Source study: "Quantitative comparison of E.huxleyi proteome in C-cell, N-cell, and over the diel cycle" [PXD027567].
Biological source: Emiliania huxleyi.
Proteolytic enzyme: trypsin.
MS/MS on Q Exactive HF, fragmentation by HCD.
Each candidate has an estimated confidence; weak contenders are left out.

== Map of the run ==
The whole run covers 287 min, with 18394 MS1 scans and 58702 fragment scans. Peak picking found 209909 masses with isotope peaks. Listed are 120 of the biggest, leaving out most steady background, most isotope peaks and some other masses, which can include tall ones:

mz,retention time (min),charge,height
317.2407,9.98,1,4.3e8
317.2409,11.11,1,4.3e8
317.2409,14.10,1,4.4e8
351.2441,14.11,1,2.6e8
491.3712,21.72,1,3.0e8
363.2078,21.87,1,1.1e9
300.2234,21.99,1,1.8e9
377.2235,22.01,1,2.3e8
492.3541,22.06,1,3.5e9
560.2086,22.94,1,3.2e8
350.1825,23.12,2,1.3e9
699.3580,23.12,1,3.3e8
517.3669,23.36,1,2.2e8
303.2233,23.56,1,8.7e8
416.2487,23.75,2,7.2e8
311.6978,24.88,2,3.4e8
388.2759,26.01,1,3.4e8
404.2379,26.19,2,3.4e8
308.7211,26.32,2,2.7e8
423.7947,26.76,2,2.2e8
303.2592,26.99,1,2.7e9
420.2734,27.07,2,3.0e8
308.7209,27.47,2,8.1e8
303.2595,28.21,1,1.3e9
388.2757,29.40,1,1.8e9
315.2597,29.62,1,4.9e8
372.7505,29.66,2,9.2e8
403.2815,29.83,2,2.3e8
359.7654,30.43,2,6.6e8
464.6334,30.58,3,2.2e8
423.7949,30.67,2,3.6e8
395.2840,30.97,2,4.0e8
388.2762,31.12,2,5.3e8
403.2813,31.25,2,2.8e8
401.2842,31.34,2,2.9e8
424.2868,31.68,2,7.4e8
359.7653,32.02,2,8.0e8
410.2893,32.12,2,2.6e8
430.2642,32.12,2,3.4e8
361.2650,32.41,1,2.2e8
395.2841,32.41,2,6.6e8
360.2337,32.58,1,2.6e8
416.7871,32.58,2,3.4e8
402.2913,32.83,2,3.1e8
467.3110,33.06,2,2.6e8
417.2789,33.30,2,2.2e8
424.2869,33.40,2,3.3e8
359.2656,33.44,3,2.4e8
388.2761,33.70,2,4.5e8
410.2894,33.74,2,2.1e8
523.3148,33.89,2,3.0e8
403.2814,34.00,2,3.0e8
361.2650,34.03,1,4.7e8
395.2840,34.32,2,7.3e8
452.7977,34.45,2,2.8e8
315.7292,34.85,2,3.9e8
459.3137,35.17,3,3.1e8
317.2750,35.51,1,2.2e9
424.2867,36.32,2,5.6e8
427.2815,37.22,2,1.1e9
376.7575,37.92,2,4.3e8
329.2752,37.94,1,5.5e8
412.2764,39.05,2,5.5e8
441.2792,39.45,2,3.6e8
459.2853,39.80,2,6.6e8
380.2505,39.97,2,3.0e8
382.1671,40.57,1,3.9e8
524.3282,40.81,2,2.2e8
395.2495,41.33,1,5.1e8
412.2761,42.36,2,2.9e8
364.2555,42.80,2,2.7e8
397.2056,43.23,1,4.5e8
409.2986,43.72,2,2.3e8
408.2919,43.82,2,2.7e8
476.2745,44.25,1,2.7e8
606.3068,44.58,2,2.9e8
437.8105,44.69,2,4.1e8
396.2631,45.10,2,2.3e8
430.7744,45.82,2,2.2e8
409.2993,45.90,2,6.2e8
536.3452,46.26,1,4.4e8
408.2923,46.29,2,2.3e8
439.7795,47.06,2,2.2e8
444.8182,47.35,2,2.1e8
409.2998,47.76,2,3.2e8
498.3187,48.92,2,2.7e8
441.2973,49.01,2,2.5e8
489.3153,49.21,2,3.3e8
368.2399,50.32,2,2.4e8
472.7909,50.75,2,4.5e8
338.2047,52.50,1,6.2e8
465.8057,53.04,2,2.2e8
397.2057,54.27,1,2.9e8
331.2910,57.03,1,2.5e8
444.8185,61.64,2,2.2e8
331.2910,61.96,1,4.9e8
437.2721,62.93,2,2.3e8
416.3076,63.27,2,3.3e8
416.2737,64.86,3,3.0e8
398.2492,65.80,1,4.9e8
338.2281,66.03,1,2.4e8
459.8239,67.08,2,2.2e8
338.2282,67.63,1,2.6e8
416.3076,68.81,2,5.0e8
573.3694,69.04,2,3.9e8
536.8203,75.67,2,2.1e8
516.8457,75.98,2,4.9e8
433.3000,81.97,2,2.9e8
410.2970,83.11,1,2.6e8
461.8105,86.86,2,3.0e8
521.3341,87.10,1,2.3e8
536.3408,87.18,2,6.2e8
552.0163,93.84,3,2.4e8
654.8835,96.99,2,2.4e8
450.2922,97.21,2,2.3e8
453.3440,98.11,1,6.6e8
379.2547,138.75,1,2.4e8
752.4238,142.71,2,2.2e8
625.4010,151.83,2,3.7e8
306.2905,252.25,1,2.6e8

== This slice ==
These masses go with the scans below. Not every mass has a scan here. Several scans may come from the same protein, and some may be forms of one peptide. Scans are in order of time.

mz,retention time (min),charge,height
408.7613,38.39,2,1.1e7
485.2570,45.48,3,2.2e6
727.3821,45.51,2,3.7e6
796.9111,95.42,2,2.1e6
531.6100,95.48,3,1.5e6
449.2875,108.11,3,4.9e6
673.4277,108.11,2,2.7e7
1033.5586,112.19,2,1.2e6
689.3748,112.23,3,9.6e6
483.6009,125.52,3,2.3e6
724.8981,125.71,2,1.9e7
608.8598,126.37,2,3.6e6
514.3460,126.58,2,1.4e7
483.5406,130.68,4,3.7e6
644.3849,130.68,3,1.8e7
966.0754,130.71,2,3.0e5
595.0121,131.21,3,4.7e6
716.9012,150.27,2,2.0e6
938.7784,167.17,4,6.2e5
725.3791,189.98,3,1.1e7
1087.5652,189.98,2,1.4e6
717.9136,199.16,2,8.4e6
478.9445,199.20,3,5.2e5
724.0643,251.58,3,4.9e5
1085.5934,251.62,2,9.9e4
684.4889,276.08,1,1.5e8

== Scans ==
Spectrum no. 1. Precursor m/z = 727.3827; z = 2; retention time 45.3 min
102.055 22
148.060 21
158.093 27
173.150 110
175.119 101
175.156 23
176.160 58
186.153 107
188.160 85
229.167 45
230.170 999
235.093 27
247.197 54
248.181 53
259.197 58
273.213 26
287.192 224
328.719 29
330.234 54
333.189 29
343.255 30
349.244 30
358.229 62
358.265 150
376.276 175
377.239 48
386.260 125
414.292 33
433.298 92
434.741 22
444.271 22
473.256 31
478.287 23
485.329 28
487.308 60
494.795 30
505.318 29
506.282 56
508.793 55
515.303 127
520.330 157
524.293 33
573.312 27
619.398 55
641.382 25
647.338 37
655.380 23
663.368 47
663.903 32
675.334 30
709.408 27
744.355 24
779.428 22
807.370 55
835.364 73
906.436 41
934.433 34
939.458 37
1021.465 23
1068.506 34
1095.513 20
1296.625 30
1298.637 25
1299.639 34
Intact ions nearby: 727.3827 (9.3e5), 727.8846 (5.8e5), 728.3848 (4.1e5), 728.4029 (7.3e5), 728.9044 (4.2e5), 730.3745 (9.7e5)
Best hit: (+229.16)-GVEC(+57.02)C(+57.02)VSGK(+229.16) [99%]
Protein: 40S ribosomal protein S3 (EMIHUDRAFT_415280, R1D6R5)
What each peak is:
- 376.28: y1+
- 433.30: y2+
- 520.33: y3+
- 619.40: y4+
- 779.43: y5+
- 939.46: y6+
- 1068.51: y7+
- 287.19: b1+
- 386.26: b2+
- 515.30: b3+
- 675.33: b4+
- 835.36: b5+
- 934.43: b6+
- 1021.47: b7+
- 259.20: a1+
- 358.27: a2+
- 487.31: a3+
- 647.34: a4+
- 807.37: a5+
- 906.44: a6+
- 102.06: imm E
- 230.17: whole tag

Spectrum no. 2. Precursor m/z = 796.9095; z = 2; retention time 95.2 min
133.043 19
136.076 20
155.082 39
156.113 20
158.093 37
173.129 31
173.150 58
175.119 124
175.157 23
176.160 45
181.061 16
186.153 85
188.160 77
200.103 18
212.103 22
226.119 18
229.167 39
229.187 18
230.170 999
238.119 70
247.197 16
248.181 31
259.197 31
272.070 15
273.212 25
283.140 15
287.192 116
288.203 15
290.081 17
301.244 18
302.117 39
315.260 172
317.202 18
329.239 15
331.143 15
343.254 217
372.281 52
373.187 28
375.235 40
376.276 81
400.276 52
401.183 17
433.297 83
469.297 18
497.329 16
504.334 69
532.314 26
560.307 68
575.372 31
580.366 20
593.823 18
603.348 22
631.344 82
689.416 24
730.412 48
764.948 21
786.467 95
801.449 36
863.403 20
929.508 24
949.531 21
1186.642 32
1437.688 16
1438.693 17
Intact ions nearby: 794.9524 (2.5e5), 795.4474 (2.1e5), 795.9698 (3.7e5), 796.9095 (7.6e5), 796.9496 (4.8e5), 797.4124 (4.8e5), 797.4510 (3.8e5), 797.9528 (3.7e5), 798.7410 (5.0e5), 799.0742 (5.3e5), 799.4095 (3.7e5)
Best hit: (+229.16)-GLC(+57.02)AVAQC(+57.02)ESLR [99%]
Protein: 40S ribosomal protein S3 (EMIHUDRAFT_415280, R1D6R5)
What each peak is:
- 175.12: y1+
- 288.20: y2+
- 375.24: y3+
- 863.40: y7+
- 287.19: b1+
- 400.28: b2+
- 560.31: b3+
- 631.34: b4+
- 730.41: b5+
- 801.45: b6+
- 929.51: b7+
- 158.09: y1-NH3+
- 259.20: a1+
- 372.28: a2+
- 532.31: a3+
- 603.35: a4+
- 331.14: internal C(+57.02)AV
- 133.04: imm C(cam)
- 230.17: whole tag
Apparently also in the isolation window: (+229.16)-LPGM(+15.99)YPNAAGK(+229.16), charge 2, m/z 796.95; its peaks: y1+ 376.28, y2+ 433.30, b3+ 497.33, y3+ 504.33, y4+ 575.37, y5+ 689.42, y6+ 786.47, y7+ 949.53

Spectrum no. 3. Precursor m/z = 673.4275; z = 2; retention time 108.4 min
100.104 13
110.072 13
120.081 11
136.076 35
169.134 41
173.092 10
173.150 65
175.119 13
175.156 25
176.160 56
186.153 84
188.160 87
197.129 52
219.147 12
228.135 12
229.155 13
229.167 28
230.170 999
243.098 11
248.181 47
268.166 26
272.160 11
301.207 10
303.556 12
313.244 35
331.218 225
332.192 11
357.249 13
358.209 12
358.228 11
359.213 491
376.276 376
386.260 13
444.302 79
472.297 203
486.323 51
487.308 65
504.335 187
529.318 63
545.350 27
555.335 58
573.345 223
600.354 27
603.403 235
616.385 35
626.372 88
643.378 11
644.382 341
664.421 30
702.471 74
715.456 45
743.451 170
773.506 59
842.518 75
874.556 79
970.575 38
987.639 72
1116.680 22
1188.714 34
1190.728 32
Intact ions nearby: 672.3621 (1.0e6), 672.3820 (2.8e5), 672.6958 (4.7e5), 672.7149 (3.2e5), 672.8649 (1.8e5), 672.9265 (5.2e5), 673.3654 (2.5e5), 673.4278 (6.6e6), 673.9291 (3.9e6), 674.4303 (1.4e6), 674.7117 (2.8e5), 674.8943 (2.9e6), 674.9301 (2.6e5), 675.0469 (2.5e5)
Best hit: (+229.16)-ELTAVVQK(+229.16) [99%]
Protein: 40S ribosomal protein S3 (EMIHUDRAFT_415280, R1D6R5)
What each peak is:
- 376.28: y1+
- 504.34: y2+
- 603.40: y3+
- 702.47: y4+
- 773.51: y5+
- 874.56: y6+
- 987.64: y7+
- 359.21: b1+
- 472.30: b2+
- 573.35: b3+
- 644.38: b4+
- 743.45: b5+
- 842.52: b6+
- 970.58: b7+
- 486.32: y2-H2O+
- 487.31: y2-NH3+
- 555.34: b3-H2O+
- 626.37: b4-H2O+
- 331.22: a1+
- 444.30: a2+
- 545.35: a3+
- 616.39: a4+
- 715.46: a5+
- 664.42: precursor-H2O++
- 173.09: internal TA
- 228.14: internal VQ
- 272.16: internal TAV
- 230.17: whole tag

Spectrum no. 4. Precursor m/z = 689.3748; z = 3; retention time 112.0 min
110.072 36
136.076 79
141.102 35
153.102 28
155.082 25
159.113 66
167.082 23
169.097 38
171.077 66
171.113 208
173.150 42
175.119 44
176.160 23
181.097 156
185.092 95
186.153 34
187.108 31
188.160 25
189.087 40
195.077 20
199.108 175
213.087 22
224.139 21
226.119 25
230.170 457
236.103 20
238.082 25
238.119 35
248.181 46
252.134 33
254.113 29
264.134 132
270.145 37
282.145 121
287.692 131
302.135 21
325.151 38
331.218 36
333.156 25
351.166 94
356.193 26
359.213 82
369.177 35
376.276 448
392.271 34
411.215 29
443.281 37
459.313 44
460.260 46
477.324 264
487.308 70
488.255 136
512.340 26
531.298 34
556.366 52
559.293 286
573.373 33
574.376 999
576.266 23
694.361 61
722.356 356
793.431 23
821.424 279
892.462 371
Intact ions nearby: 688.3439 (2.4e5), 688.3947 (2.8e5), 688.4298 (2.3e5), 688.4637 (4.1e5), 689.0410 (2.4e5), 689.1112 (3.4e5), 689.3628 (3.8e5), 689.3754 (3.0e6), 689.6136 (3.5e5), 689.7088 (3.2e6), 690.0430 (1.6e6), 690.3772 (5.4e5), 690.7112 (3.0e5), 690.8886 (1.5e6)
Best hit: (+229.16)-EEAYVAPTTSVDPTK(+229.16) [99%]
Protein: 40S ribosomal protein S3 (EMIHUDRAFT_415280, R1D6R5)
What each peak is:
- 376.28: y1+
- 477.32: y2+
- 574.38: y3+
- 287.69: y3++
- 359.21: b1+
- 488.26: b2+
- 559.29: b3+
- 722.36: b4+
- 821.42: b5+
- 892.46: b6+
- 459.31: y2-H2O+
- 556.37: y3-H2O+
- 331.22: a1+
- 460.26: a2+
- 531.30: a3+
- 694.36: a4+
- 793.43: a5+
- 141.10: internal AP-CO
- 159.11: internal SV-CO
- 169.10: internal AP
- 171.08: internal TS-H2O
- 171.11: internal VA
- 181.10: internal PT-H2O
- 185.09: internal DP-CO
- 187.11: internal SV
- 189.09: internal TS
- 199.11: internal PT
- 213.09: internal DP
- 252.13: internal APT-H2O
- 270.15: internal APT
- 302.14: internal SVD
- 136.08: imm Y
- 230.17: whole tag

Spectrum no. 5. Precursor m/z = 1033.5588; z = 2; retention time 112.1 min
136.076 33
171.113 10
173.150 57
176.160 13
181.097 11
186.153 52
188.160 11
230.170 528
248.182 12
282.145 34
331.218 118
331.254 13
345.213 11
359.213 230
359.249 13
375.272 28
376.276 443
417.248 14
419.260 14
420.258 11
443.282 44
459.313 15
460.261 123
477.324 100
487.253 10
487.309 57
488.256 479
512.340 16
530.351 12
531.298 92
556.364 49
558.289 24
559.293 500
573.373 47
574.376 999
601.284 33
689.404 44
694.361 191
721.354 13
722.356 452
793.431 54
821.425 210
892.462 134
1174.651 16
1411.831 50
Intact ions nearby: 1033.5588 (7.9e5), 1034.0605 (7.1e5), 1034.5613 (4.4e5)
Same neutral mass as scan 4, at another charge and at about the same time. Shared peaks include that scan's b2+, b3+, b4+, b5+, b6+, y1+, y2+ and y3+.
Best hit: (+229.16)-EEAYVAPTTSVDPTK(+229.16) [99%]
Protein: 40S ribosomal protein S3 (EMIHUDRAFT_415280, R1D6R5)
What each peak is:
- 376.28: y1+
- 477.32: y2+
- 574.38: y3+
- 689.40: y4+
- 1174.65: y9+
- 359.21: b1+
- 488.26: b2+
- 559.29: b3+
- 722.36: b4+
- 821.43: b5+
- 892.46: b6+
- 359.25: y1-NH3+
- 459.31: y2-H2O+
- 556.36: y3-H2O+
- 331.22: a1+
- 460.26: a2+
- 531.30: a3+
- 694.36: a4+
- 793.43: a5+
- 171.11: internal VA
- 601.28: internal PTTSVD
- 136.08: imm Y
- 230.17: whole tag

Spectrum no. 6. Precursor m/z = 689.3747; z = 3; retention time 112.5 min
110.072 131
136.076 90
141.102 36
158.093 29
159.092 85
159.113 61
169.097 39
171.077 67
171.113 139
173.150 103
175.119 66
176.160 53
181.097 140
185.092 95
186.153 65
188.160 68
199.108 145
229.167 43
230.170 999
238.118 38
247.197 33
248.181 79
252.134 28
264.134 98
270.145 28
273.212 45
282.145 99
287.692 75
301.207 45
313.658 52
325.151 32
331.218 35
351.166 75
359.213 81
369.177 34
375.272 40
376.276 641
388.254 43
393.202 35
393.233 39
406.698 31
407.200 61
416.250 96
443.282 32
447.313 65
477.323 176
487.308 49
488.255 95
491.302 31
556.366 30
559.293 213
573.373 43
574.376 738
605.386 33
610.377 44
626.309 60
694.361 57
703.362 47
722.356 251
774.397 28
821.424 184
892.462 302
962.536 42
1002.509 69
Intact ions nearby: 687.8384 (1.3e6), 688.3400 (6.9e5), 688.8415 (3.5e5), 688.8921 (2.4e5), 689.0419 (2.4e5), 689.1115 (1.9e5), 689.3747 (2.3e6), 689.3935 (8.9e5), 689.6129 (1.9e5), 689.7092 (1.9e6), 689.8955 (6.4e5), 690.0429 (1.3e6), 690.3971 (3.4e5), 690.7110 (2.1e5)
The same precursor as scan 4. Shared peaks include that scan's b3+, b4+, b5+, b6+, y1+, y2+, y3+ and y3++.
Best hit: (+229.16)-EEAYVAPTTSVDPTK(+229.16) [99%]
Protein: 40S ribosomal protein S3 (EMIHUDRAFT_415280, R1D6R5)
What each peak is:
- 376.28: y1+
- 477.32: y2+
- 574.38: y3+
- 287.69: y3++
- 359.21: b1+
- 488.26: b2+
- 559.29: b3+
- 722.36: b4+
- 821.42: b5+
- 892.46: b6+
- 556.37: y3-H2O+
- 331.22: a1+
- 694.36: a4+
- 141.10: internal AP-CO
- 169.10: internal AP
- 171.11: internal VA
- 181.10: internal PT-H2O
- 199.11: internal PT
- 252.13: internal APT-H2O
- 270.15: internal APT
- 136.08: imm Y
- 230.17: whole tag

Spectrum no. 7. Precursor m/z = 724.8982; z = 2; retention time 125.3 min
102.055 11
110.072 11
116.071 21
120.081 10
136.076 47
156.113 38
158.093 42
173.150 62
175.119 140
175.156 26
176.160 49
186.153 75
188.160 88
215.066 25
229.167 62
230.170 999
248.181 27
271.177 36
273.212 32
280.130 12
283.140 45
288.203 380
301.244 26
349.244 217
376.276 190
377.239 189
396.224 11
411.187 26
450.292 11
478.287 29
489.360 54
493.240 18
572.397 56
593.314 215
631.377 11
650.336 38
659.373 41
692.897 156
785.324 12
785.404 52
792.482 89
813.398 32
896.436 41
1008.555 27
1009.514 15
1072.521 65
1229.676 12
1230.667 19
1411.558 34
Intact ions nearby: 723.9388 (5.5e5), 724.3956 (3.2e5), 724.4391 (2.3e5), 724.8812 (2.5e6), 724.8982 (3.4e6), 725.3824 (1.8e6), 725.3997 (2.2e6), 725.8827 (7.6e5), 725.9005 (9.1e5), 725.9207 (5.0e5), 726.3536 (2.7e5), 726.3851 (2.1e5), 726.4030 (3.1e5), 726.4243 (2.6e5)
Best hit: (+229.16)-FTDGYM(+15.99)IK(+229.16) [99%]
Protein: 40S ribosomal protein S3 (EMIHUDRAFT_415280, R1D6R5)
What each peak is:
- 376.28: y1+
- 489.36: y2+
- 377.24: b1+
- 478.29: b2+
- 593.31: b3+
- 650.34: b4+
- 813.40: b5+
- 572.40: y3-CH4SO+
- 792.48: y5-CH4SO+
- 1008.56: y7-CH4SO+
- 896.44: b6-CH4SO+
- 1009.51: b7-CH4SO+
- 349.24: a1+
- 450.29: a2+
- 785.40: a5+
- 692.90: precursor-CH4SO++
- 120.08: imm F
- 136.08: imm Y
- 230.17: whole tag

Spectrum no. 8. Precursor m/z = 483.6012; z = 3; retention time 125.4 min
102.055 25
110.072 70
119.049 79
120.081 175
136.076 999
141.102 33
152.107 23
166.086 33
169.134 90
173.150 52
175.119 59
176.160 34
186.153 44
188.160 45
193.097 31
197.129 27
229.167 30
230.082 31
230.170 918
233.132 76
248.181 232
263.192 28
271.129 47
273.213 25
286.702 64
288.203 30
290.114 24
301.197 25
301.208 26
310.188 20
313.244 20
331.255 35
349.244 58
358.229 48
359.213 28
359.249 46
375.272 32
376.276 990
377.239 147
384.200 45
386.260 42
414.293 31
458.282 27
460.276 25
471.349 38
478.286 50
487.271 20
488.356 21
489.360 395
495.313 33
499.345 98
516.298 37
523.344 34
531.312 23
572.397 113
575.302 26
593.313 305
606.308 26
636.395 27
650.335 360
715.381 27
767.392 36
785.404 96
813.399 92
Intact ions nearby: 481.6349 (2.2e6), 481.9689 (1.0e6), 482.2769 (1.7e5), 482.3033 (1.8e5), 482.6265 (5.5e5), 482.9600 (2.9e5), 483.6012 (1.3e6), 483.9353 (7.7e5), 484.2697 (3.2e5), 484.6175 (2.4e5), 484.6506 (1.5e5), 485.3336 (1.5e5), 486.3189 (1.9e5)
The same neutral mass as scan 7, in a different charge state and at about the same time. Recurring here: scan 7's b1+, b2+, b3+, b4+, b5+, y1+ and y2+.
Best hit: (+229.16)-FTDGYM(+15.99)IK(+229.16) [99%]
Protein: 40S ribosomal protein S3 (EMIHUDRAFT_415280, R1D6R5)
What each peak is:
- 376.28: y1+
- 489.36: y2+
- 636.40: y3+
- 377.24: b1+
- 478.29: b2+
- 593.31: b3+
- 650.34: b4+
- 813.40: b5+
- 359.25: y1-NH3+
- 471.35: y2-H2O+
- 572.40: y3-CH4SO+
- 310.19: y3-NH3++
- 460.28: b2-H2O+
- 575.30: b3-H2O+
- 349.24: a1+
- 785.40: a5+
- 120.08: imm F
- 136.08: imm Y
- 230.17: whole tag

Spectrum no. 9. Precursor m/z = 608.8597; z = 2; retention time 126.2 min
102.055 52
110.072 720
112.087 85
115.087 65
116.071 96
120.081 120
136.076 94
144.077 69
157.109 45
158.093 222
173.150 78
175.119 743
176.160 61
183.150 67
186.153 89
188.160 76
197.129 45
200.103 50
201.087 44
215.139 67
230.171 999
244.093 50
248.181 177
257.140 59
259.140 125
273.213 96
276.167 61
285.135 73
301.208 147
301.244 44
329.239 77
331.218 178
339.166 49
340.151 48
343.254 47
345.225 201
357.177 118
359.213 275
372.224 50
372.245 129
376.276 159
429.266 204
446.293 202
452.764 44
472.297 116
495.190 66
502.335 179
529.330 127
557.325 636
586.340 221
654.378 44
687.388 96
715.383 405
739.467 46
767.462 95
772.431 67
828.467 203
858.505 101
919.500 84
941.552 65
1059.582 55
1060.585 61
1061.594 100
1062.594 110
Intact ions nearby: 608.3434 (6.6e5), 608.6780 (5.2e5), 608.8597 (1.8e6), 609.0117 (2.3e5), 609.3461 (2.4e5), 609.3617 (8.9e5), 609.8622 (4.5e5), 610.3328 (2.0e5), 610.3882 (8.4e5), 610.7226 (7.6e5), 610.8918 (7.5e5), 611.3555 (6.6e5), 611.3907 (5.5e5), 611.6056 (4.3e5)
Best hit: (+229.16)-ELNELLTR [99%]
Protein: 40S ribosomal protein S3 (EMIHUDRAFT_415280, R1D6R5)
What each peak is:
- 175.12: y1+
- 276.17: y2+
- 502.34: y4+
- 858.51: y7+
- 359.21: b1+
- 472.30: b2+
- 586.34: b3+
- 715.38: b4+
- 828.47: b5+
- 941.55: b6+
- 157.11: y1-H2O+
- 158.09: y1-NH3+
- 259.14: y2-NH3+
- 372.22: y3-NH3+
- 331.22: a1+
- 687.39: a4+
- 339.17: internal LNE-H2O
- 357.18: internal LNE
- 102.06: imm E
- 112.09: imm R-NH3
- 230.17: whole tag

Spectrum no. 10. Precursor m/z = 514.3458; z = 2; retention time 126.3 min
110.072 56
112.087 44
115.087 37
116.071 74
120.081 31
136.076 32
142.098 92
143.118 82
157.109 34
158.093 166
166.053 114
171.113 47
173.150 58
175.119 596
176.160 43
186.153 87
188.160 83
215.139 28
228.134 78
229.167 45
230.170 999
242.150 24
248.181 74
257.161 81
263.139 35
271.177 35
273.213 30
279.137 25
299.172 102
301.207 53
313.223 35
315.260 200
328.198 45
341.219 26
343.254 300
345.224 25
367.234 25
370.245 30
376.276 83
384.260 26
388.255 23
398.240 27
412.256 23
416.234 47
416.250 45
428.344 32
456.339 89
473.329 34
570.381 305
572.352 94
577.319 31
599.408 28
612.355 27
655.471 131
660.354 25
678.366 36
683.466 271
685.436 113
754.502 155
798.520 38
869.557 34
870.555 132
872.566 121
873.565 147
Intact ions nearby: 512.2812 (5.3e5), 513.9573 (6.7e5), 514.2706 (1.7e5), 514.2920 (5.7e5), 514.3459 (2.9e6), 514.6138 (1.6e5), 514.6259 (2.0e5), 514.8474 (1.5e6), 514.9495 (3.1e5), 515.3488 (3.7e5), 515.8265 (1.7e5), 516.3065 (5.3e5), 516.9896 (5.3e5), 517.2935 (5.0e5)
Best hit: (+229.16)-LIGGLAVR [98%]
Protein: 40S ribosomal protein S3 (EMIHUDRAFT_415280, R1D6R5)
What each peak is:
- 175.12: y1+
- 345.22: y3+
- 572.35: y6+
- 685.44: y7+
- 343.25: b1+
- 456.34: b2+
- 570.38: b4+
- 683.47: b5+
- 754.50: b6+
- 157.11: y1-H2O+
- 158.09: y1-NH3+
- 257.16: y2-NH3+
- 328.20: y3-NH3+
- 315.26: a1+
- 428.34: a2+
- 655.47: a5+
- 143.12: internal IG-CO
- 171.11: internal IG
- 228.13: internal IGG
- 242.15: internal GLA
- 299.17: internal GGLA
- 341.22: internal IGGL
- 112.09: imm R-NH3
- 230.17: whole tag

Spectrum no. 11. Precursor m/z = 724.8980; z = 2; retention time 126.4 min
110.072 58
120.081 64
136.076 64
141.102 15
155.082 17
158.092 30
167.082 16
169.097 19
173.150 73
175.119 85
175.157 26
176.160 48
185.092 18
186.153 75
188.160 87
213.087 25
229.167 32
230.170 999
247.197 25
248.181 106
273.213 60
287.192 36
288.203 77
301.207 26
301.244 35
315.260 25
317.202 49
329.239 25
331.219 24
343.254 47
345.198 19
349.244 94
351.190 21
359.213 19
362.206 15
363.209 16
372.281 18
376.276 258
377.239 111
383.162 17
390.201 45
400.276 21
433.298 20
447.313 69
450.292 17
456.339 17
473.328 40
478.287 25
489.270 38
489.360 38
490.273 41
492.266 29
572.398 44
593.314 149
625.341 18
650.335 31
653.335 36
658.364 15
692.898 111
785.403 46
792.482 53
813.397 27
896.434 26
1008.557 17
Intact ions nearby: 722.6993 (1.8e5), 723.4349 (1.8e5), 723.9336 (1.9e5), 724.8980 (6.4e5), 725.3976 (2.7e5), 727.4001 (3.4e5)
Same neutral mass as scan 8, at another charge. Recurring here: scan 8's b1+, b2+, b3+, b4+, b5+, y1+ and y2+.
Best hit: (+229.16)-FTDGYM(+15.99)IK(+229.16) [99%]
Protein: 40S ribosomal protein S3 (EMIHUDRAFT_415280, R1D6R5)
What each peak is:
- 376.28: y1+
- 489.36: y2+
- 377.24: b1+
- 478.29: b2+
- 593.31: b3+
- 650.34: b4+
- 813.40: b5+
- 572.40: y3-CH4SO+
- 792.48: y5-CH4SO+
- 1008.56: y7-CH4SO+
- 896.43: b6-CH4SO+
- 349.24: a1+
- 450.29: a2+
- 785.40: a5+
- 692.90: precursor-CH4SO++
- 120.08: imm F
- 136.08: imm Y
- 230.17: whole tag

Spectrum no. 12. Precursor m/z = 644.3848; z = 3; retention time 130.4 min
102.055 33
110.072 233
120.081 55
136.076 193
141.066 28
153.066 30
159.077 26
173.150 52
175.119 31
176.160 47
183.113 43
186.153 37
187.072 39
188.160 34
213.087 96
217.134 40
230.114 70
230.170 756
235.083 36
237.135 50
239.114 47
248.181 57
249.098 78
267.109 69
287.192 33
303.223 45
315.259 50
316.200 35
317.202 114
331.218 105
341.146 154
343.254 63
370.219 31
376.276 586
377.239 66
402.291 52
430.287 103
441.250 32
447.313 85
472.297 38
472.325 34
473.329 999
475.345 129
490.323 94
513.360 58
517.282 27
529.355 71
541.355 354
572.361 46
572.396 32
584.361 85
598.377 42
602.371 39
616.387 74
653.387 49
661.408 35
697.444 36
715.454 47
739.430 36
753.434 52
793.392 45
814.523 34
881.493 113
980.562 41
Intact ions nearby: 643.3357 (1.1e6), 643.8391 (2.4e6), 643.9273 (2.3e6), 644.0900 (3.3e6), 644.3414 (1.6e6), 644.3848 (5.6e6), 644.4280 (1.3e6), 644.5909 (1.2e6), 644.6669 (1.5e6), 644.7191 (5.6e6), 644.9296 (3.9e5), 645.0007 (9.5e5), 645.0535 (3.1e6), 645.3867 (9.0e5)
Best hit: (+229.16)-TPLPDQVLVHEPK(+229.16) [99%]
Protein: 40S ribosomal protein S3 (EMIHUDRAFT_415280, R1D6R5)
What each peak is:
- 376.28: y1+
- 473.33: y2+
- 602.37: y3+
- 739.43: y4+
- 370.22: y4++
- 331.22: b1+
- 541.36: b3+
- 753.43: b5+
- 881.49: b6+
- 980.56: b7+
- 584.36: y3-H2O+
- 303.22: a1+
- 513.36: a3+
- 213.09: internal PD
- 237.14: internal VH
- 239.11: internal HE-CO
- 249.10: internal HE-H2O
- 267.11: internal HE
- 341.15: internal PDQ
- 102.06: imm E
- 110.07: imm H
- 230.17: whole tag

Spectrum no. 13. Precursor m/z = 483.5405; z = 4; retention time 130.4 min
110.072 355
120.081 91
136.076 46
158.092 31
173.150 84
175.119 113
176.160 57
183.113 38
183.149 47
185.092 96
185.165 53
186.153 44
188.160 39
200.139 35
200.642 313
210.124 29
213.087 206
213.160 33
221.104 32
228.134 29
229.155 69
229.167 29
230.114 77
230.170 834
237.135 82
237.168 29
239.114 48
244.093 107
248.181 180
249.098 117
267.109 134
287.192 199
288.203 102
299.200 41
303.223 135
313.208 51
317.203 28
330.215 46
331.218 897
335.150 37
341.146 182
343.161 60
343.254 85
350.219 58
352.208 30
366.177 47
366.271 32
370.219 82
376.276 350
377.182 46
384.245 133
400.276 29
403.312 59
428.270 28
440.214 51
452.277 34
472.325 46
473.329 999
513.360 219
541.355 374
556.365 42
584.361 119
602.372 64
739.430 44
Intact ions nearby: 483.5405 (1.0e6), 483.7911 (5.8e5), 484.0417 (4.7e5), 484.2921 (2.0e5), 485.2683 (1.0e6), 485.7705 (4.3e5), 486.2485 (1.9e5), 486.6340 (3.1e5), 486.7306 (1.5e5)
The same neutral mass as scan 12, in a different charge state and at about the same time. The peaks in common include that scan's b1+, b3+, y1+, y2+, y3+, y4+ and y4++.
Best hit: (+229.16)-TPLPDQVLVHEPK(+229.16) [99%]
Protein: 40S ribosomal protein S3 (EMIHUDRAFT_415280, R1D6R5)
What each peak is:
- 376.28: y1+
- 473.33: y2+
- 237.17: y2++
- 602.37: y3+
- 739.43: y4+
- 370.22: y4++
- 331.22: b1+
- 428.27: b2+
- 541.36: b3+
- 584.36: y3-H2O+
- 303.22: a1+
- 400.28: a2+
- 513.36: a3+
- 185.09: internal PD-CO
- 185.17: internal VL-CO
- 200.14: internal QV-CO
- 213.09: internal PD
- 213.16: internal VL
- 228.13: internal QV
- 237.14: internal VH
- 239.11: internal HE-CO
- 244.09: internal DQ
- 249.10: internal HE-H2O
- 267.11: internal HE
- 341.15: internal PDQ
- 343.16: internal DQV
- 350.22: internal LVH
- 366.18: internal VHE
- 440.21: internal PDQV
- 110.07: imm H
- 230.17: whole tag

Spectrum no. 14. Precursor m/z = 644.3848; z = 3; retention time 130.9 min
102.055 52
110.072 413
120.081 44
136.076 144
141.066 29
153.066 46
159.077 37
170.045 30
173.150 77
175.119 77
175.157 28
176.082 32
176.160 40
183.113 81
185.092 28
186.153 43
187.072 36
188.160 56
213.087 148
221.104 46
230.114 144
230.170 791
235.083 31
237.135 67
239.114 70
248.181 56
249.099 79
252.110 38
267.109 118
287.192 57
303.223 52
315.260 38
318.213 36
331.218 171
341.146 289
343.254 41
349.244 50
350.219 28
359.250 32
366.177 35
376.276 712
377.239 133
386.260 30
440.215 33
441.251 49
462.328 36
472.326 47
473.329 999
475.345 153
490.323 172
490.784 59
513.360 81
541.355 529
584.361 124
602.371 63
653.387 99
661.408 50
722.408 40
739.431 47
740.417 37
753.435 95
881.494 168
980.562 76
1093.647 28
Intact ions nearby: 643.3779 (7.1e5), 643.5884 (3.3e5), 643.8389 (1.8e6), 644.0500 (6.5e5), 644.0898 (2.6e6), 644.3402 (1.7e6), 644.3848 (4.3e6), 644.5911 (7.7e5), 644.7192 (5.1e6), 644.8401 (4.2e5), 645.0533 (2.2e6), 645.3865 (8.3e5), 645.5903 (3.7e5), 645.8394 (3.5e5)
Same precursor as scan 12. The peaks in common include that scan's b3+, b5+, b6+, b7+, y1+, y2+, y3+ and y4+.
Best hit: (+229.16)-TPLPDQVLVHEPK(+229.16) [99%]
Protein: 40S ribosomal protein S3 (EMIHUDRAFT_415280, R1D6R5)
What each peak is:
- 376.28: y1+
- 473.33: y2+
- 602.37: y3+
- 739.43: y4+
- 331.22: b1+
- 541.36: b3+
- 753.44: b5+
- 881.49: b6+
- 980.56: b7+
- 1093.65: b8+
- 359.25: y1-NH3+
- 584.36: y3-H2O+
- 722.41: y4-NH3+
- 303.22: a1+
- 513.36: a3+
- 185.09: internal PD-CO
- 213.09: internal PD
- 237.14: internal VH
- 239.11: internal HE-CO
- 249.10: internal HE-H2O
- 267.11: internal HE
- 341.15: internal PDQ
- 350.22: internal LVH
- 366.18: internal VHE
- 440.22: internal PDQV
- 102.06: imm E
- 110.07: imm H
- 230.17: whole tag

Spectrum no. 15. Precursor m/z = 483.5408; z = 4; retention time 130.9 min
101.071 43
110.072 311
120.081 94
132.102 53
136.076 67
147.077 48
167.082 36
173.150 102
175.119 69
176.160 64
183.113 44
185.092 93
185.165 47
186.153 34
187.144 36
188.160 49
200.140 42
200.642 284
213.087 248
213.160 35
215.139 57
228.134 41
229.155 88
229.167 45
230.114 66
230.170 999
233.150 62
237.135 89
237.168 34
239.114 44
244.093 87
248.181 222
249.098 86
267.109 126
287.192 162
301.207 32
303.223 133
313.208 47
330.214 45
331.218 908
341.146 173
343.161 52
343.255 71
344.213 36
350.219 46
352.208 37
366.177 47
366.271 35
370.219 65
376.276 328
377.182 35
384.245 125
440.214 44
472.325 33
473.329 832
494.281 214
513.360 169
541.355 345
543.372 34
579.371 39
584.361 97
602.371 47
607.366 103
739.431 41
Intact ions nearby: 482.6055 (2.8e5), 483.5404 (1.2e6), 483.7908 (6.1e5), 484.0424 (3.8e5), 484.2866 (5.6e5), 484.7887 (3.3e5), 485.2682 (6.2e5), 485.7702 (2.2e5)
The same precursor as scan 13. Shared peaks include scan 13's b1+, b3+, y1+, y2+, y2++, y3+, y4+ and y4++.
Best hit: (+229.16)-TPLPDQVLVHEPK(+229.16) [99%]
Protein: 40S ribosomal protein S3 (EMIHUDRAFT_415280, R1D6R5)
What each peak is:
- 376.28: y1+
- 473.33: y2+
- 237.17: y2++
- 602.37: y3+
- 739.43: y4+
- 370.22: y4++
- 331.22: b1+
- 541.36: b3+
- 584.36: y3-H2O+
- 303.22: a1+
- 513.36: a3+
- 185.09: internal PD-CO
- 185.17: internal VL-CO
- 200.14: internal QV-CO
- 213.09: internal PD
- 213.16: internal VL
- 228.13: internal QV
- 237.14: internal VH
- 239.11: internal HE-CO
- 244.09: internal DQ
- 249.10: internal HE-H2O
- 267.11: internal HE
- 341.15: internal PDQ
- 343.16: internal DQV
- 350.22: internal LVH
- 366.18: internal VHE
- 440.21: internal PDQV
- 101.07: imm Q
- 110.07: imm H
- 230.17: whole tag

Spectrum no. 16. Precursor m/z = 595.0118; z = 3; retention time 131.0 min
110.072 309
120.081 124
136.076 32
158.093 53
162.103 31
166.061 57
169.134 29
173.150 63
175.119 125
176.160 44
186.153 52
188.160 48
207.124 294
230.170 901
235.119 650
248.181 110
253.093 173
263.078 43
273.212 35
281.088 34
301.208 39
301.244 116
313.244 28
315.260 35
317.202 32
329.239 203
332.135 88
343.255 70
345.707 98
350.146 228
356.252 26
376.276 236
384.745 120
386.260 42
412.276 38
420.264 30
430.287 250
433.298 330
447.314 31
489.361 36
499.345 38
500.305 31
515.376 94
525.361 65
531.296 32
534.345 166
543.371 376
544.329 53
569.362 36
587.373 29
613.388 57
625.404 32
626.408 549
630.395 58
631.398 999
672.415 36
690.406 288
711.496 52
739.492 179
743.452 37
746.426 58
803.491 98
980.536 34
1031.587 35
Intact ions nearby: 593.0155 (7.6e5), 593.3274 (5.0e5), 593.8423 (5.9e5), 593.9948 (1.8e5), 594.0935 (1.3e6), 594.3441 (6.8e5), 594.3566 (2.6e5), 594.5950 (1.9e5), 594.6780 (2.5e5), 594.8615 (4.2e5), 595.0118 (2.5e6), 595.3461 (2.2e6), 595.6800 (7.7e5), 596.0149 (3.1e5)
Best hit: (+229.16)-VTIM(+15.99)LPHDPTGK(+229.16) [99%]
Protein: 40S ribosomal protein S3 (EMIHUDRAFT_415280, R1D6R5)
What each peak is:
- 376.28: y1+
- 433.30: y2+
- 534.35: y3+
- 631.40: y4+
- 746.43: y5+
- 980.54: y7+
- 329.24: b1+
- 430.29: b2+
- 543.37: b3+
- 690.41: b4+
- 803.49: b5+
- 613.39: y4-H2O+
- 412.28: b2-H2O+
- 525.36: b3-H2O+
- 626.41: b4-CH4SO+
- 739.49: b5-CH4SO+
- 301.24: a1+
- 515.38: a3+
- 207.12: internal PH-CO
- 235.12: internal PH
- 253.09: internal HD
- 350.15: internal PHD
- 110.07: imm H
- 230.17: whole tag

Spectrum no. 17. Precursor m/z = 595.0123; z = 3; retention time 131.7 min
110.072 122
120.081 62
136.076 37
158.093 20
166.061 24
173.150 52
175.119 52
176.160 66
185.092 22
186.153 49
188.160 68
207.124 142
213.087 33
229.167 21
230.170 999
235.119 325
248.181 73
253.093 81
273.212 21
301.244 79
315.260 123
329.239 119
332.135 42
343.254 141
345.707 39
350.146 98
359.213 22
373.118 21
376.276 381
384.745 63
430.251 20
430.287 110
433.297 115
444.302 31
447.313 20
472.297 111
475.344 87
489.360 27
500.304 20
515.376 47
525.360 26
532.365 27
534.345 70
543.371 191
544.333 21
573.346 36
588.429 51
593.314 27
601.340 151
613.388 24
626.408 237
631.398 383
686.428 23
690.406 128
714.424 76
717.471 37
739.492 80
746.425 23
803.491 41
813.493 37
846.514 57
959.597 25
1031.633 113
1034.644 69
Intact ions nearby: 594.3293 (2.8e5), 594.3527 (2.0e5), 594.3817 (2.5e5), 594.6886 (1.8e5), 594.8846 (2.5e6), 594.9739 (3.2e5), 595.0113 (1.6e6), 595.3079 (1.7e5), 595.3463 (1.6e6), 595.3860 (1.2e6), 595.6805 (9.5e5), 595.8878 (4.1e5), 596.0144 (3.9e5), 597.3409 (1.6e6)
The same precursor as scan 16. Recurring here: that scan's b3+, b4+, b5+, y1+, y2+, y3+, y4+ and y5+.
Best hit: (+229.16)-VTIM(+15.99)LPHDPTGK(+229.16) [99%]
Protein: 40S ribosomal protein S3 (EMIHUDRAFT_415280, R1D6R5)
What each peak is:
- 376.28: y1+
- 433.30: y2+
- 534.35: y3+
- 631.40: y4+
- 746.43: y5+
- 329.24: b1+
- 430.29: b2+
- 543.37: b3+
- 690.41: b4+
- 803.49: b5+
- 613.39: y4-H2O+
- 525.36: b3-H2O+
- 626.41: b4-CH4SO+
- 739.49: b5-CH4SO+
- 301.24: a1+
- 515.38: a3+
- 350.15: internal PHD
- 110.07: imm H
- 230.17: whole tag

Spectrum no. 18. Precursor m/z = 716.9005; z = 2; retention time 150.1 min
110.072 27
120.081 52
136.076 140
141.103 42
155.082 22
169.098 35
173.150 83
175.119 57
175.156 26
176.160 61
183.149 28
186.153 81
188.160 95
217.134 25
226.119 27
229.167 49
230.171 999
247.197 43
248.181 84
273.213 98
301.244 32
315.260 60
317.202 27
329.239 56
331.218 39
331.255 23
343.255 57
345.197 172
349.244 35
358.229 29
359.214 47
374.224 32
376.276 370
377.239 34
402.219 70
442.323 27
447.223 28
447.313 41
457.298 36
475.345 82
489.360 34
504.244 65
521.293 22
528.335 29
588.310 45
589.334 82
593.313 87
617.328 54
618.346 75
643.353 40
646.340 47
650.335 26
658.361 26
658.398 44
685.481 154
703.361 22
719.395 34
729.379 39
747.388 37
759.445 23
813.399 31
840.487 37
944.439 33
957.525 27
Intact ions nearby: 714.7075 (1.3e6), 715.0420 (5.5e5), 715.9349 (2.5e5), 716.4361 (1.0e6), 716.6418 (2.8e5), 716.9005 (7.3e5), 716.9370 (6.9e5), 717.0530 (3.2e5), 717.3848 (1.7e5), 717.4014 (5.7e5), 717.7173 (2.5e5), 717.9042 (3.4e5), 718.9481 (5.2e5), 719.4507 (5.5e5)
Relative to scan 11, the neutral mass is about 16.00 Da lighter. Recurring here: that scan's b1+, b3+, b4+, b5+, y1+ and y2+.
Best hit: (+229.16)-FTDGYMIK(+229.16) [99%]
Protein: 40S ribosomal protein S3 (EMIHUDRAFT_415280, R1D6R5)
What each peak is:
- 376.28: y1+
- 489.36: y2+
- 840.49: y5+
- 377.24: b1+
- 593.31: b3+
- 650.34: b4+
- 813.40: b5+
- 944.44: b6+
- 349.24: a1+
- 120.08: imm F
- 136.08: imm Y
- 230.17: whole tag

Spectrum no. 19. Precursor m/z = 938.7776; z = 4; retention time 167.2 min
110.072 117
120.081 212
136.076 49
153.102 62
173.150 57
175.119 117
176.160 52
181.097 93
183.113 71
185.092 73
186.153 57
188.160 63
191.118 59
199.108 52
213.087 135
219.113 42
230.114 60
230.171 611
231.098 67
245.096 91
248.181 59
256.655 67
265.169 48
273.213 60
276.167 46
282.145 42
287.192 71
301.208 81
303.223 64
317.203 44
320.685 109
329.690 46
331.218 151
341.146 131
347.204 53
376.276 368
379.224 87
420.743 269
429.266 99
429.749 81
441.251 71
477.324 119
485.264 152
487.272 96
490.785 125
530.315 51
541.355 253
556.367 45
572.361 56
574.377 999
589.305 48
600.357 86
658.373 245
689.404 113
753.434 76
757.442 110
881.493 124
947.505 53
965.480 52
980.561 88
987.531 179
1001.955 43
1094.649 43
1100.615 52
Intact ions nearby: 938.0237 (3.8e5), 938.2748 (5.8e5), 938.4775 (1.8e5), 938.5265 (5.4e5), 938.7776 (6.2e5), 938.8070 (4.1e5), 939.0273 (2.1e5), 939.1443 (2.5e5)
Best hit: (+229.16)-TPLPDQVLVHEPK(+229.16)EEAYVAPTTSVDPTK(+229.16) as its M+3 isotope [90%]
Protein: 40S ribosomal protein S3 (EMIHUDRAFT_415280, R1D6R5)
What each peak is:
- 376.28: y1+
- 477.32: y2+
- 574.38: y3+
- 689.40: y4+
- 331.22: b1+
- 541.36: b3+
- 753.43: b5+
- 881.49: b6+
- 980.56: b7+
- 556.37: y3-H2O+
- 303.22: a1+
- 341.15: internal PDQ
- 947.51: internal PK(+229.16)EEAY
- 110.07: imm H
- 136.08: imm Y
- 230.17: whole tag

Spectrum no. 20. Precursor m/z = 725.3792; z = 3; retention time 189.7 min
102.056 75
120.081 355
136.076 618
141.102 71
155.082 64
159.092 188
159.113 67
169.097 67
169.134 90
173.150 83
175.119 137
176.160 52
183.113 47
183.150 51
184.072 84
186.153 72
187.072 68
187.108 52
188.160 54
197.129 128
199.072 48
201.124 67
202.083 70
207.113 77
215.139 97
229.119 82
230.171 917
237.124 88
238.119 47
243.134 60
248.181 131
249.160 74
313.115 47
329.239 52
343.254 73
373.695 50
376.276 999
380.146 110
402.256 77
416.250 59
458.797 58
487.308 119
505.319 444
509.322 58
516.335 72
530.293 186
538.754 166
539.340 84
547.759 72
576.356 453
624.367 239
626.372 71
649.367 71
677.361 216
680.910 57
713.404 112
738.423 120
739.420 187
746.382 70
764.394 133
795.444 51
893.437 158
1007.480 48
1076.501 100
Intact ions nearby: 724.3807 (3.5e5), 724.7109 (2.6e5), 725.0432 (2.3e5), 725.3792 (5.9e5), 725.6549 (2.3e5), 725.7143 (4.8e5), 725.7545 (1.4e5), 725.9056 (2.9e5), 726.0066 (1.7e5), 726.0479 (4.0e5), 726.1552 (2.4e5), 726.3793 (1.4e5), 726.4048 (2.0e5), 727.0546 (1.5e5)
Best hit: (+229.16)-WNFSENSVELYAEK(+229.16) [99%]
Protein: 40S ribosomal protein S3 (EMIHUDRAFT_415280, R1D6R5)
What each peak is:
- 376.28: y1+
- 505.32: y2+
- 576.36: y3+
- 739.42: y4+
- 416.25: b1+
- 530.29: b2+
- 677.36: b3+
- 764.39: b4+
- 893.44: b5+
- 1007.48: b6+
- 487.31: y2-H2O+
- 746.38: b4-H2O+
- 1076.50: b7-H2O+
- 649.37: a3+
- 159.11: internal SV-CO
- 169.10: internal SV-H2O
- 184.07: internal NS-H2O
- 187.11: internal SV
- 201.12: internal VE-CO
- 202.08: internal NS
- 215.14: internal EL-CO
- 229.12: internal VE
- 243.13: internal EL
- 102.06: imm E
- 120.08: imm F
- 136.08: imm Y
- 159.09: imm W
- 230.17: whole tag

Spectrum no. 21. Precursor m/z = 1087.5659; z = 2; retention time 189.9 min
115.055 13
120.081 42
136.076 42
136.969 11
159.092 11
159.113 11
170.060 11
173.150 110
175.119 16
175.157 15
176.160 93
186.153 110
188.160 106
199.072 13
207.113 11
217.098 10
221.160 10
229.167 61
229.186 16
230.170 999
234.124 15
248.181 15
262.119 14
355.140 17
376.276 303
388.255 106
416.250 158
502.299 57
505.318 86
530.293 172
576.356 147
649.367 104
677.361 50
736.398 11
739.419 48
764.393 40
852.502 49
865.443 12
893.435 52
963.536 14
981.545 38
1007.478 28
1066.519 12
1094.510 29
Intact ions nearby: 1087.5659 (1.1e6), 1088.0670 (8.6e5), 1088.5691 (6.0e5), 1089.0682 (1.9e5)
Same neutral mass as scan 20, at another charge and at about the same time. Shared peaks include scan 20's b3+, b4+, b5+, b6+, y1+, y2+, y3+ and y4+.
Best hit: (+229.16)-WNFSENSVELYAEK(+229.16) [99%]
Protein: 40S ribosomal protein S3 (EMIHUDRAFT_415280, R1D6R5)
What each peak is:
- 376.28: y1+
- 505.32: y2+
- 576.36: y3+
- 739.42: y4+
- 852.50: y5+
- 981.55: y6+
- 416.25: b1+
- 530.29: b2+
- 677.36: b3+
- 764.39: b4+
- 893.44: b5+
- 1007.48: b6+
- 1094.51: b7+
- 963.54: y6-H2O+
- 388.26: a1+
- 502.30: a2+
- 649.37: a3+
- 736.40: a4+
- 865.44: a5+
- 1066.52: a7+
- 234.12: internal NF-CO
- 262.12: internal NF
- 120.08: imm F
- 136.08: imm Y
- 159.09: imm W
- 230.17: whole tag

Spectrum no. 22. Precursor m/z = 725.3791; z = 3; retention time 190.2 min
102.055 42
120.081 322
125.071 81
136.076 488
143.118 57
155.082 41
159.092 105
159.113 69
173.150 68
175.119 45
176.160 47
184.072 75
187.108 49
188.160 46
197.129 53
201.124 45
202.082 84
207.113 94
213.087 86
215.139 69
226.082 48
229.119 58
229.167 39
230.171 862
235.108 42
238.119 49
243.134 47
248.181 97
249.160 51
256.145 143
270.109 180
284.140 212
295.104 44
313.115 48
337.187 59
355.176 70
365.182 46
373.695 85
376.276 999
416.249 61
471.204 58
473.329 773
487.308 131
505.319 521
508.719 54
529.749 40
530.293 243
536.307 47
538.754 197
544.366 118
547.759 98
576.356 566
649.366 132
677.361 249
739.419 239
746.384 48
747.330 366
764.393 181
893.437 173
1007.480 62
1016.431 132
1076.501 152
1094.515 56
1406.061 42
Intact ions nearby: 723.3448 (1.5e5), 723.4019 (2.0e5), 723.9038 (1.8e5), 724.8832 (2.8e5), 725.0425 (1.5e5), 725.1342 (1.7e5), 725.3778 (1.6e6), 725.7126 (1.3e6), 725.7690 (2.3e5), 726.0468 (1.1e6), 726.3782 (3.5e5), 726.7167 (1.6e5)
Same precursor as scan 20. The peaks in common include that scan's b3+, b4+, b5+, b6+, y1+, y2+, y3+ and y4+.
Best hit: (+229.16)-WNFSENSVELYAEK(+229.16) [99%]
Protein: 40S ribosomal protein S3 (EMIHUDRAFT_415280, R1D6R5)
What each peak is:
- 376.28: y1+
- 505.32: y2+
- 576.36: y3+
- 739.42: y4+
- 416.25: b1+
- 530.29: b2+
- 677.36: b3+
- 764.39: b4+
- 893.44: b5+
- 1007.48: b6+
- 1094.52: b7+
- 487.31: y2-H2O+
- 746.38: b4-H2O+
- 1076.50: b7-H2O+
- 649.37: a3+
- 159.11: internal SV-CO
- 184.07: internal NS-H2O
- 187.11: internal SV
- 201.12: internal VE-CO
- 202.08: internal NS
- 207.11: internal FS-CO
- 215.14: internal EL-CO
- 229.12: internal VE
- 235.11: internal FS
- 243.13: internal EL
- 102.06: imm E
- 120.08: imm F
- 136.08: imm Y
- 159.09: imm W
- 230.17: whole tag

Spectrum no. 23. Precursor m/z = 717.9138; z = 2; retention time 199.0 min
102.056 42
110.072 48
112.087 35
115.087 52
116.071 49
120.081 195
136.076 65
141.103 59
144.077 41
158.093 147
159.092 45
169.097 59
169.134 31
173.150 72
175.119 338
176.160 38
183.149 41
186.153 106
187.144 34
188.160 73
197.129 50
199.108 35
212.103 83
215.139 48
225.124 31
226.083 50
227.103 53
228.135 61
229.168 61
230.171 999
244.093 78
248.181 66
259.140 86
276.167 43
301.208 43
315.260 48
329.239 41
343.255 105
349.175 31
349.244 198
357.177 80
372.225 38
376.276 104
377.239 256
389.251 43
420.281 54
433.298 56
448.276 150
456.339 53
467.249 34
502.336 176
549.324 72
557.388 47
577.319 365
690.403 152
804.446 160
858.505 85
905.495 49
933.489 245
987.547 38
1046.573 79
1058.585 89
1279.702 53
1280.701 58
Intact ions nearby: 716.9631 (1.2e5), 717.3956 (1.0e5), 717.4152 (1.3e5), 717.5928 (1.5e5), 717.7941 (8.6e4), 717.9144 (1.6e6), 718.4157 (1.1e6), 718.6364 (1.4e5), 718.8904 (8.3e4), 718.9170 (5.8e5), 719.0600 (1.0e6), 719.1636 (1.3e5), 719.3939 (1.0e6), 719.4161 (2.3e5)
Compared with scan 9, this peptide measures about 218.11 Da heavier. The peaks in common include that scan's y1+, y2+, y4+ and y7+. Shifted by that mass: that scan's b1+ to 577.32 (b3+ here), b2+ to 690.40 (b4+ here), b3+ to 804.45 (b5+ here), b4+ to 933.49 (b6+ here), b5+ to 1046.57 (b7+ here).
Best hit: (+229.16)-FAELNELLTR [99%]
Protein: 40S ribosomal protein S3 (EMIHUDRAFT_415280, R1D6R5)
What each peak is:
- 175.12: y1+
- 276.17: y2+
- 389.25: y3+
- 502.34: y4+
- 858.51: y7+
- 987.55: y8+
- 1058.59: y9+
- 377.24: b1+
- 448.28: b2+
- 577.32: b3+
- 690.40: b4+
- 804.45: b5+
- 933.49: b6+
- 1046.57: b7+
- 158.09: y1-NH3+
- 259.14: y2-NH3+
- 372.23: y3-NH3+
- 349.24: a1+
- 420.28: a2+
- 549.32: a3+
- 905.50: a6+
- 187.14: internal LT-CO
- 197.13: internal LT-H2O
- 215.14: internal LT
- 226.08: internal NE-H2O
- 228.14: internal LN
- 244.09: internal NE
- 357.18: internal ELN
- 102.06: imm E
- 112.09: imm R-NH3
- 120.08: imm F
- 230.17: whole tag

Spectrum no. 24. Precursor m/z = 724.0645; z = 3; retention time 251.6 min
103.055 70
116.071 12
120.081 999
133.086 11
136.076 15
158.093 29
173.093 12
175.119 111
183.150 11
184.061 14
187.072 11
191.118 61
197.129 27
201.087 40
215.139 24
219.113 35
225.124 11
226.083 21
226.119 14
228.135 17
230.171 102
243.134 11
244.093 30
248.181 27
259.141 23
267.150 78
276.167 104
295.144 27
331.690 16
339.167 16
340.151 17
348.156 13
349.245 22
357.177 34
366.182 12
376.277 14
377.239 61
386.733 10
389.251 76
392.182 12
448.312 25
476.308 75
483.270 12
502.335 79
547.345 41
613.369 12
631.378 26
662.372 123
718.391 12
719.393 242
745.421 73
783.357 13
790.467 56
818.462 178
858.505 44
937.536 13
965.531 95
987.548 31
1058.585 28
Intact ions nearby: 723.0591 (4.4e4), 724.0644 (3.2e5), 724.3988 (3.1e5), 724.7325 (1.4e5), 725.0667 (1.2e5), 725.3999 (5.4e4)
Relative to scan 23, this peptide measures about 735.36 Da heavier. The peaks in common include scan 23's b1+, y1+, y2+, y3+, y4+, y7+, y8+ and y9+.
Best hit: (+229.16)-FVADGVFFAELNELLTR [99%]
Protein: 40S ribosomal protein S3 (EMIHUDRAFT_415280, R1D6R5)
What each peak is:
- 175.12: y1+
- 276.17: y2+
- 389.25: y3+
- 502.34: y4+
- 631.38: y5+
- 745.42: y6+
- 858.51: y7+
- 987.55: y8+
- 1058.59: y9+
- 377.24: b1+
- 476.31: b2+
- 547.35: b3+
- 662.37: b4+
- 719.39: b5+
- 818.46: b6+
- 965.53: b7+
- 158.09: y1-NH3+
- 259.14: y2-NH3+
- 613.37: y5-H2O+
- 349.25: a1+
- 448.31: a2+
- 790.47: a6+
- 937.54: a7+
- 718.39: precursor-NH3+++
- 173.09: internal AE-CO
- 187.07: internal AD
- 191.12: internal FA-CO
- 197.13: internal LT-H2O
- 201.09: internal AE
- 215.14: internal LT
- 219.11: internal FA
- 225.12: internal EL-H2O
- 226.08: internal NE-H2O
- 228.14: internal LN
- 243.13: internal EL
- 244.09: internal NE
- 267.15: internal FF-CO
- 295.14: internal FF
- 339.17: internal ELN-H2O
- 348.16: internal FAE
- 357.18: internal ELN
- 366.18: internal FFA
- 120.08: imm F
- 230.17: whole tag

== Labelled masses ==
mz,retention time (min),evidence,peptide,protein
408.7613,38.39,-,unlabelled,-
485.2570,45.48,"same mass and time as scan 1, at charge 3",(+229.16)-GVEC(+57.02)C(+57.02)VSGK(+229.16),40S ribosomal protein S3 (R1D6R5)
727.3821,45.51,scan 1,(+229.16)-GVEC(+57.02)C(+57.02)VSGK(+229.16),40S ribosomal protein S3 (R1D6R5)
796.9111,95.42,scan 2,(+229.16)-GLC(+57.02)AVAQC(+57.02)ESLR,40S ribosomal protein S3 (R1D6R5)
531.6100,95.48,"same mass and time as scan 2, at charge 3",(+229.16)-GLC(+57.02)AVAQC(+57.02)ESLR,40S ribosomal protein S3 (R1D6R5)
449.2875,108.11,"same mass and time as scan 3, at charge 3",(+229.16)-ELTAVVQK(+229.16),40S ribosomal protein S3 (R1D6R5)
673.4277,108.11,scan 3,(+229.16)-ELTAVVQK(+229.16),40S ribosomal protein S3 (R1D6R5)
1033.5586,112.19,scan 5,(+229.16)-EEAYVAPTTSVDPTK(+229.16),40S ribosomal protein S3 (R1D6R5)
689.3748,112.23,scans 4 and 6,(+229.16)-EEAYVAPTTSVDPTK(+229.16),40S ribosomal protein S3 (R1D6R5)
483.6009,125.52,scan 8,(+229.16)-FTDGYM(+15.99)IK(+229.16),40S ribosomal protein S3 (R1D6R5)
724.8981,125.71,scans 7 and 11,(+229.16)-FTDGYM(+15.99)IK(+229.16),40S ribosomal protein S3 (R1D6R5)
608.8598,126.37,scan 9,(+229.16)-ELNELLTR,40S ribosomal protein S3 (R1D6R5)
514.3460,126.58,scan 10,(+229.16)-LIGGLAVR,40S ribosomal protein S3 (R1D6R5)
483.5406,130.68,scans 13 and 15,(+229.16)-TPLPDQVLVHEPK(+229.16),40S ribosomal protein S3 (R1D6R5)
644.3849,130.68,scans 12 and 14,(+229.16)-TPLPDQVLVHEPK(+229.16),40S ribosomal protein S3 (R1D6R5)
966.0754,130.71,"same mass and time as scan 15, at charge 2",(+229.16)-TPLPDQVLVHEPK(+229.16),40S ribosomal protein S3 (R1D6R5)
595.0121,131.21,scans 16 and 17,(+229.16)-VTIM(+15.99)LPHDPTGK(+229.16),40S ribosomal protein S3 (R1D6R5)
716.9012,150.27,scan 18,(+229.16)-FTDGYMIK(+229.16),40S ribosomal protein S3 (R1D6R5)
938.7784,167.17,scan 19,(+229.16)-TPLPDQVLVHEPK(+229.16)EEAYVAPTTSVDPTK(+229.16) as its M+3 isotope,40S ribosomal protein S3 (R1D6R5)
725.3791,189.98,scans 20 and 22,(+229.16)-WNFSENSVELYAEK(+229.16),40S ribosomal protein S3 (R1D6R5)
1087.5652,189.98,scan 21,(+229.16)-WNFSENSVELYAEK(+229.16),40S ribosomal protein S3 (R1D6R5)
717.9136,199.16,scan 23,(+229.16)-FAELNELLTR,40S ribosomal protein S3 (R1D6R5)
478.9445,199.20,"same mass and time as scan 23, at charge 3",(+229.16)-FAELNELLTR,40S ribosomal protein S3 (R1D6R5)
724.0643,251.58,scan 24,(+229.16)-FVADGVFFAELNELLTR,40S ribosomal protein S3 (R1D6R5)
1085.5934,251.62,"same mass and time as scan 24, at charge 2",(+229.16)-FVADGVFFAELNELLTR,40S ribosomal protein S3 (R1D6R5)
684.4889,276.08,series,"probably a PEG-type polymer or detergent, one of a series 44.026 Da apart in neutral mass",-

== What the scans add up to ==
- Scans 1, 2, 3, 4, 5, 6, 7, 8, 9, 10, 11, 12, 13, 14, 15, 16, 17, 18, 19, 20, 21, 22, 23 and 24: 13 peptides of 40S ribosomal protein S3 (EMIHUDRAFT_415280, R1D6R5). These scans cover residues 11-27, 68-75, 77-90, 95-106, 109-116, 133-141, 152-159, 186-197 and 202-229 of its 229 residues.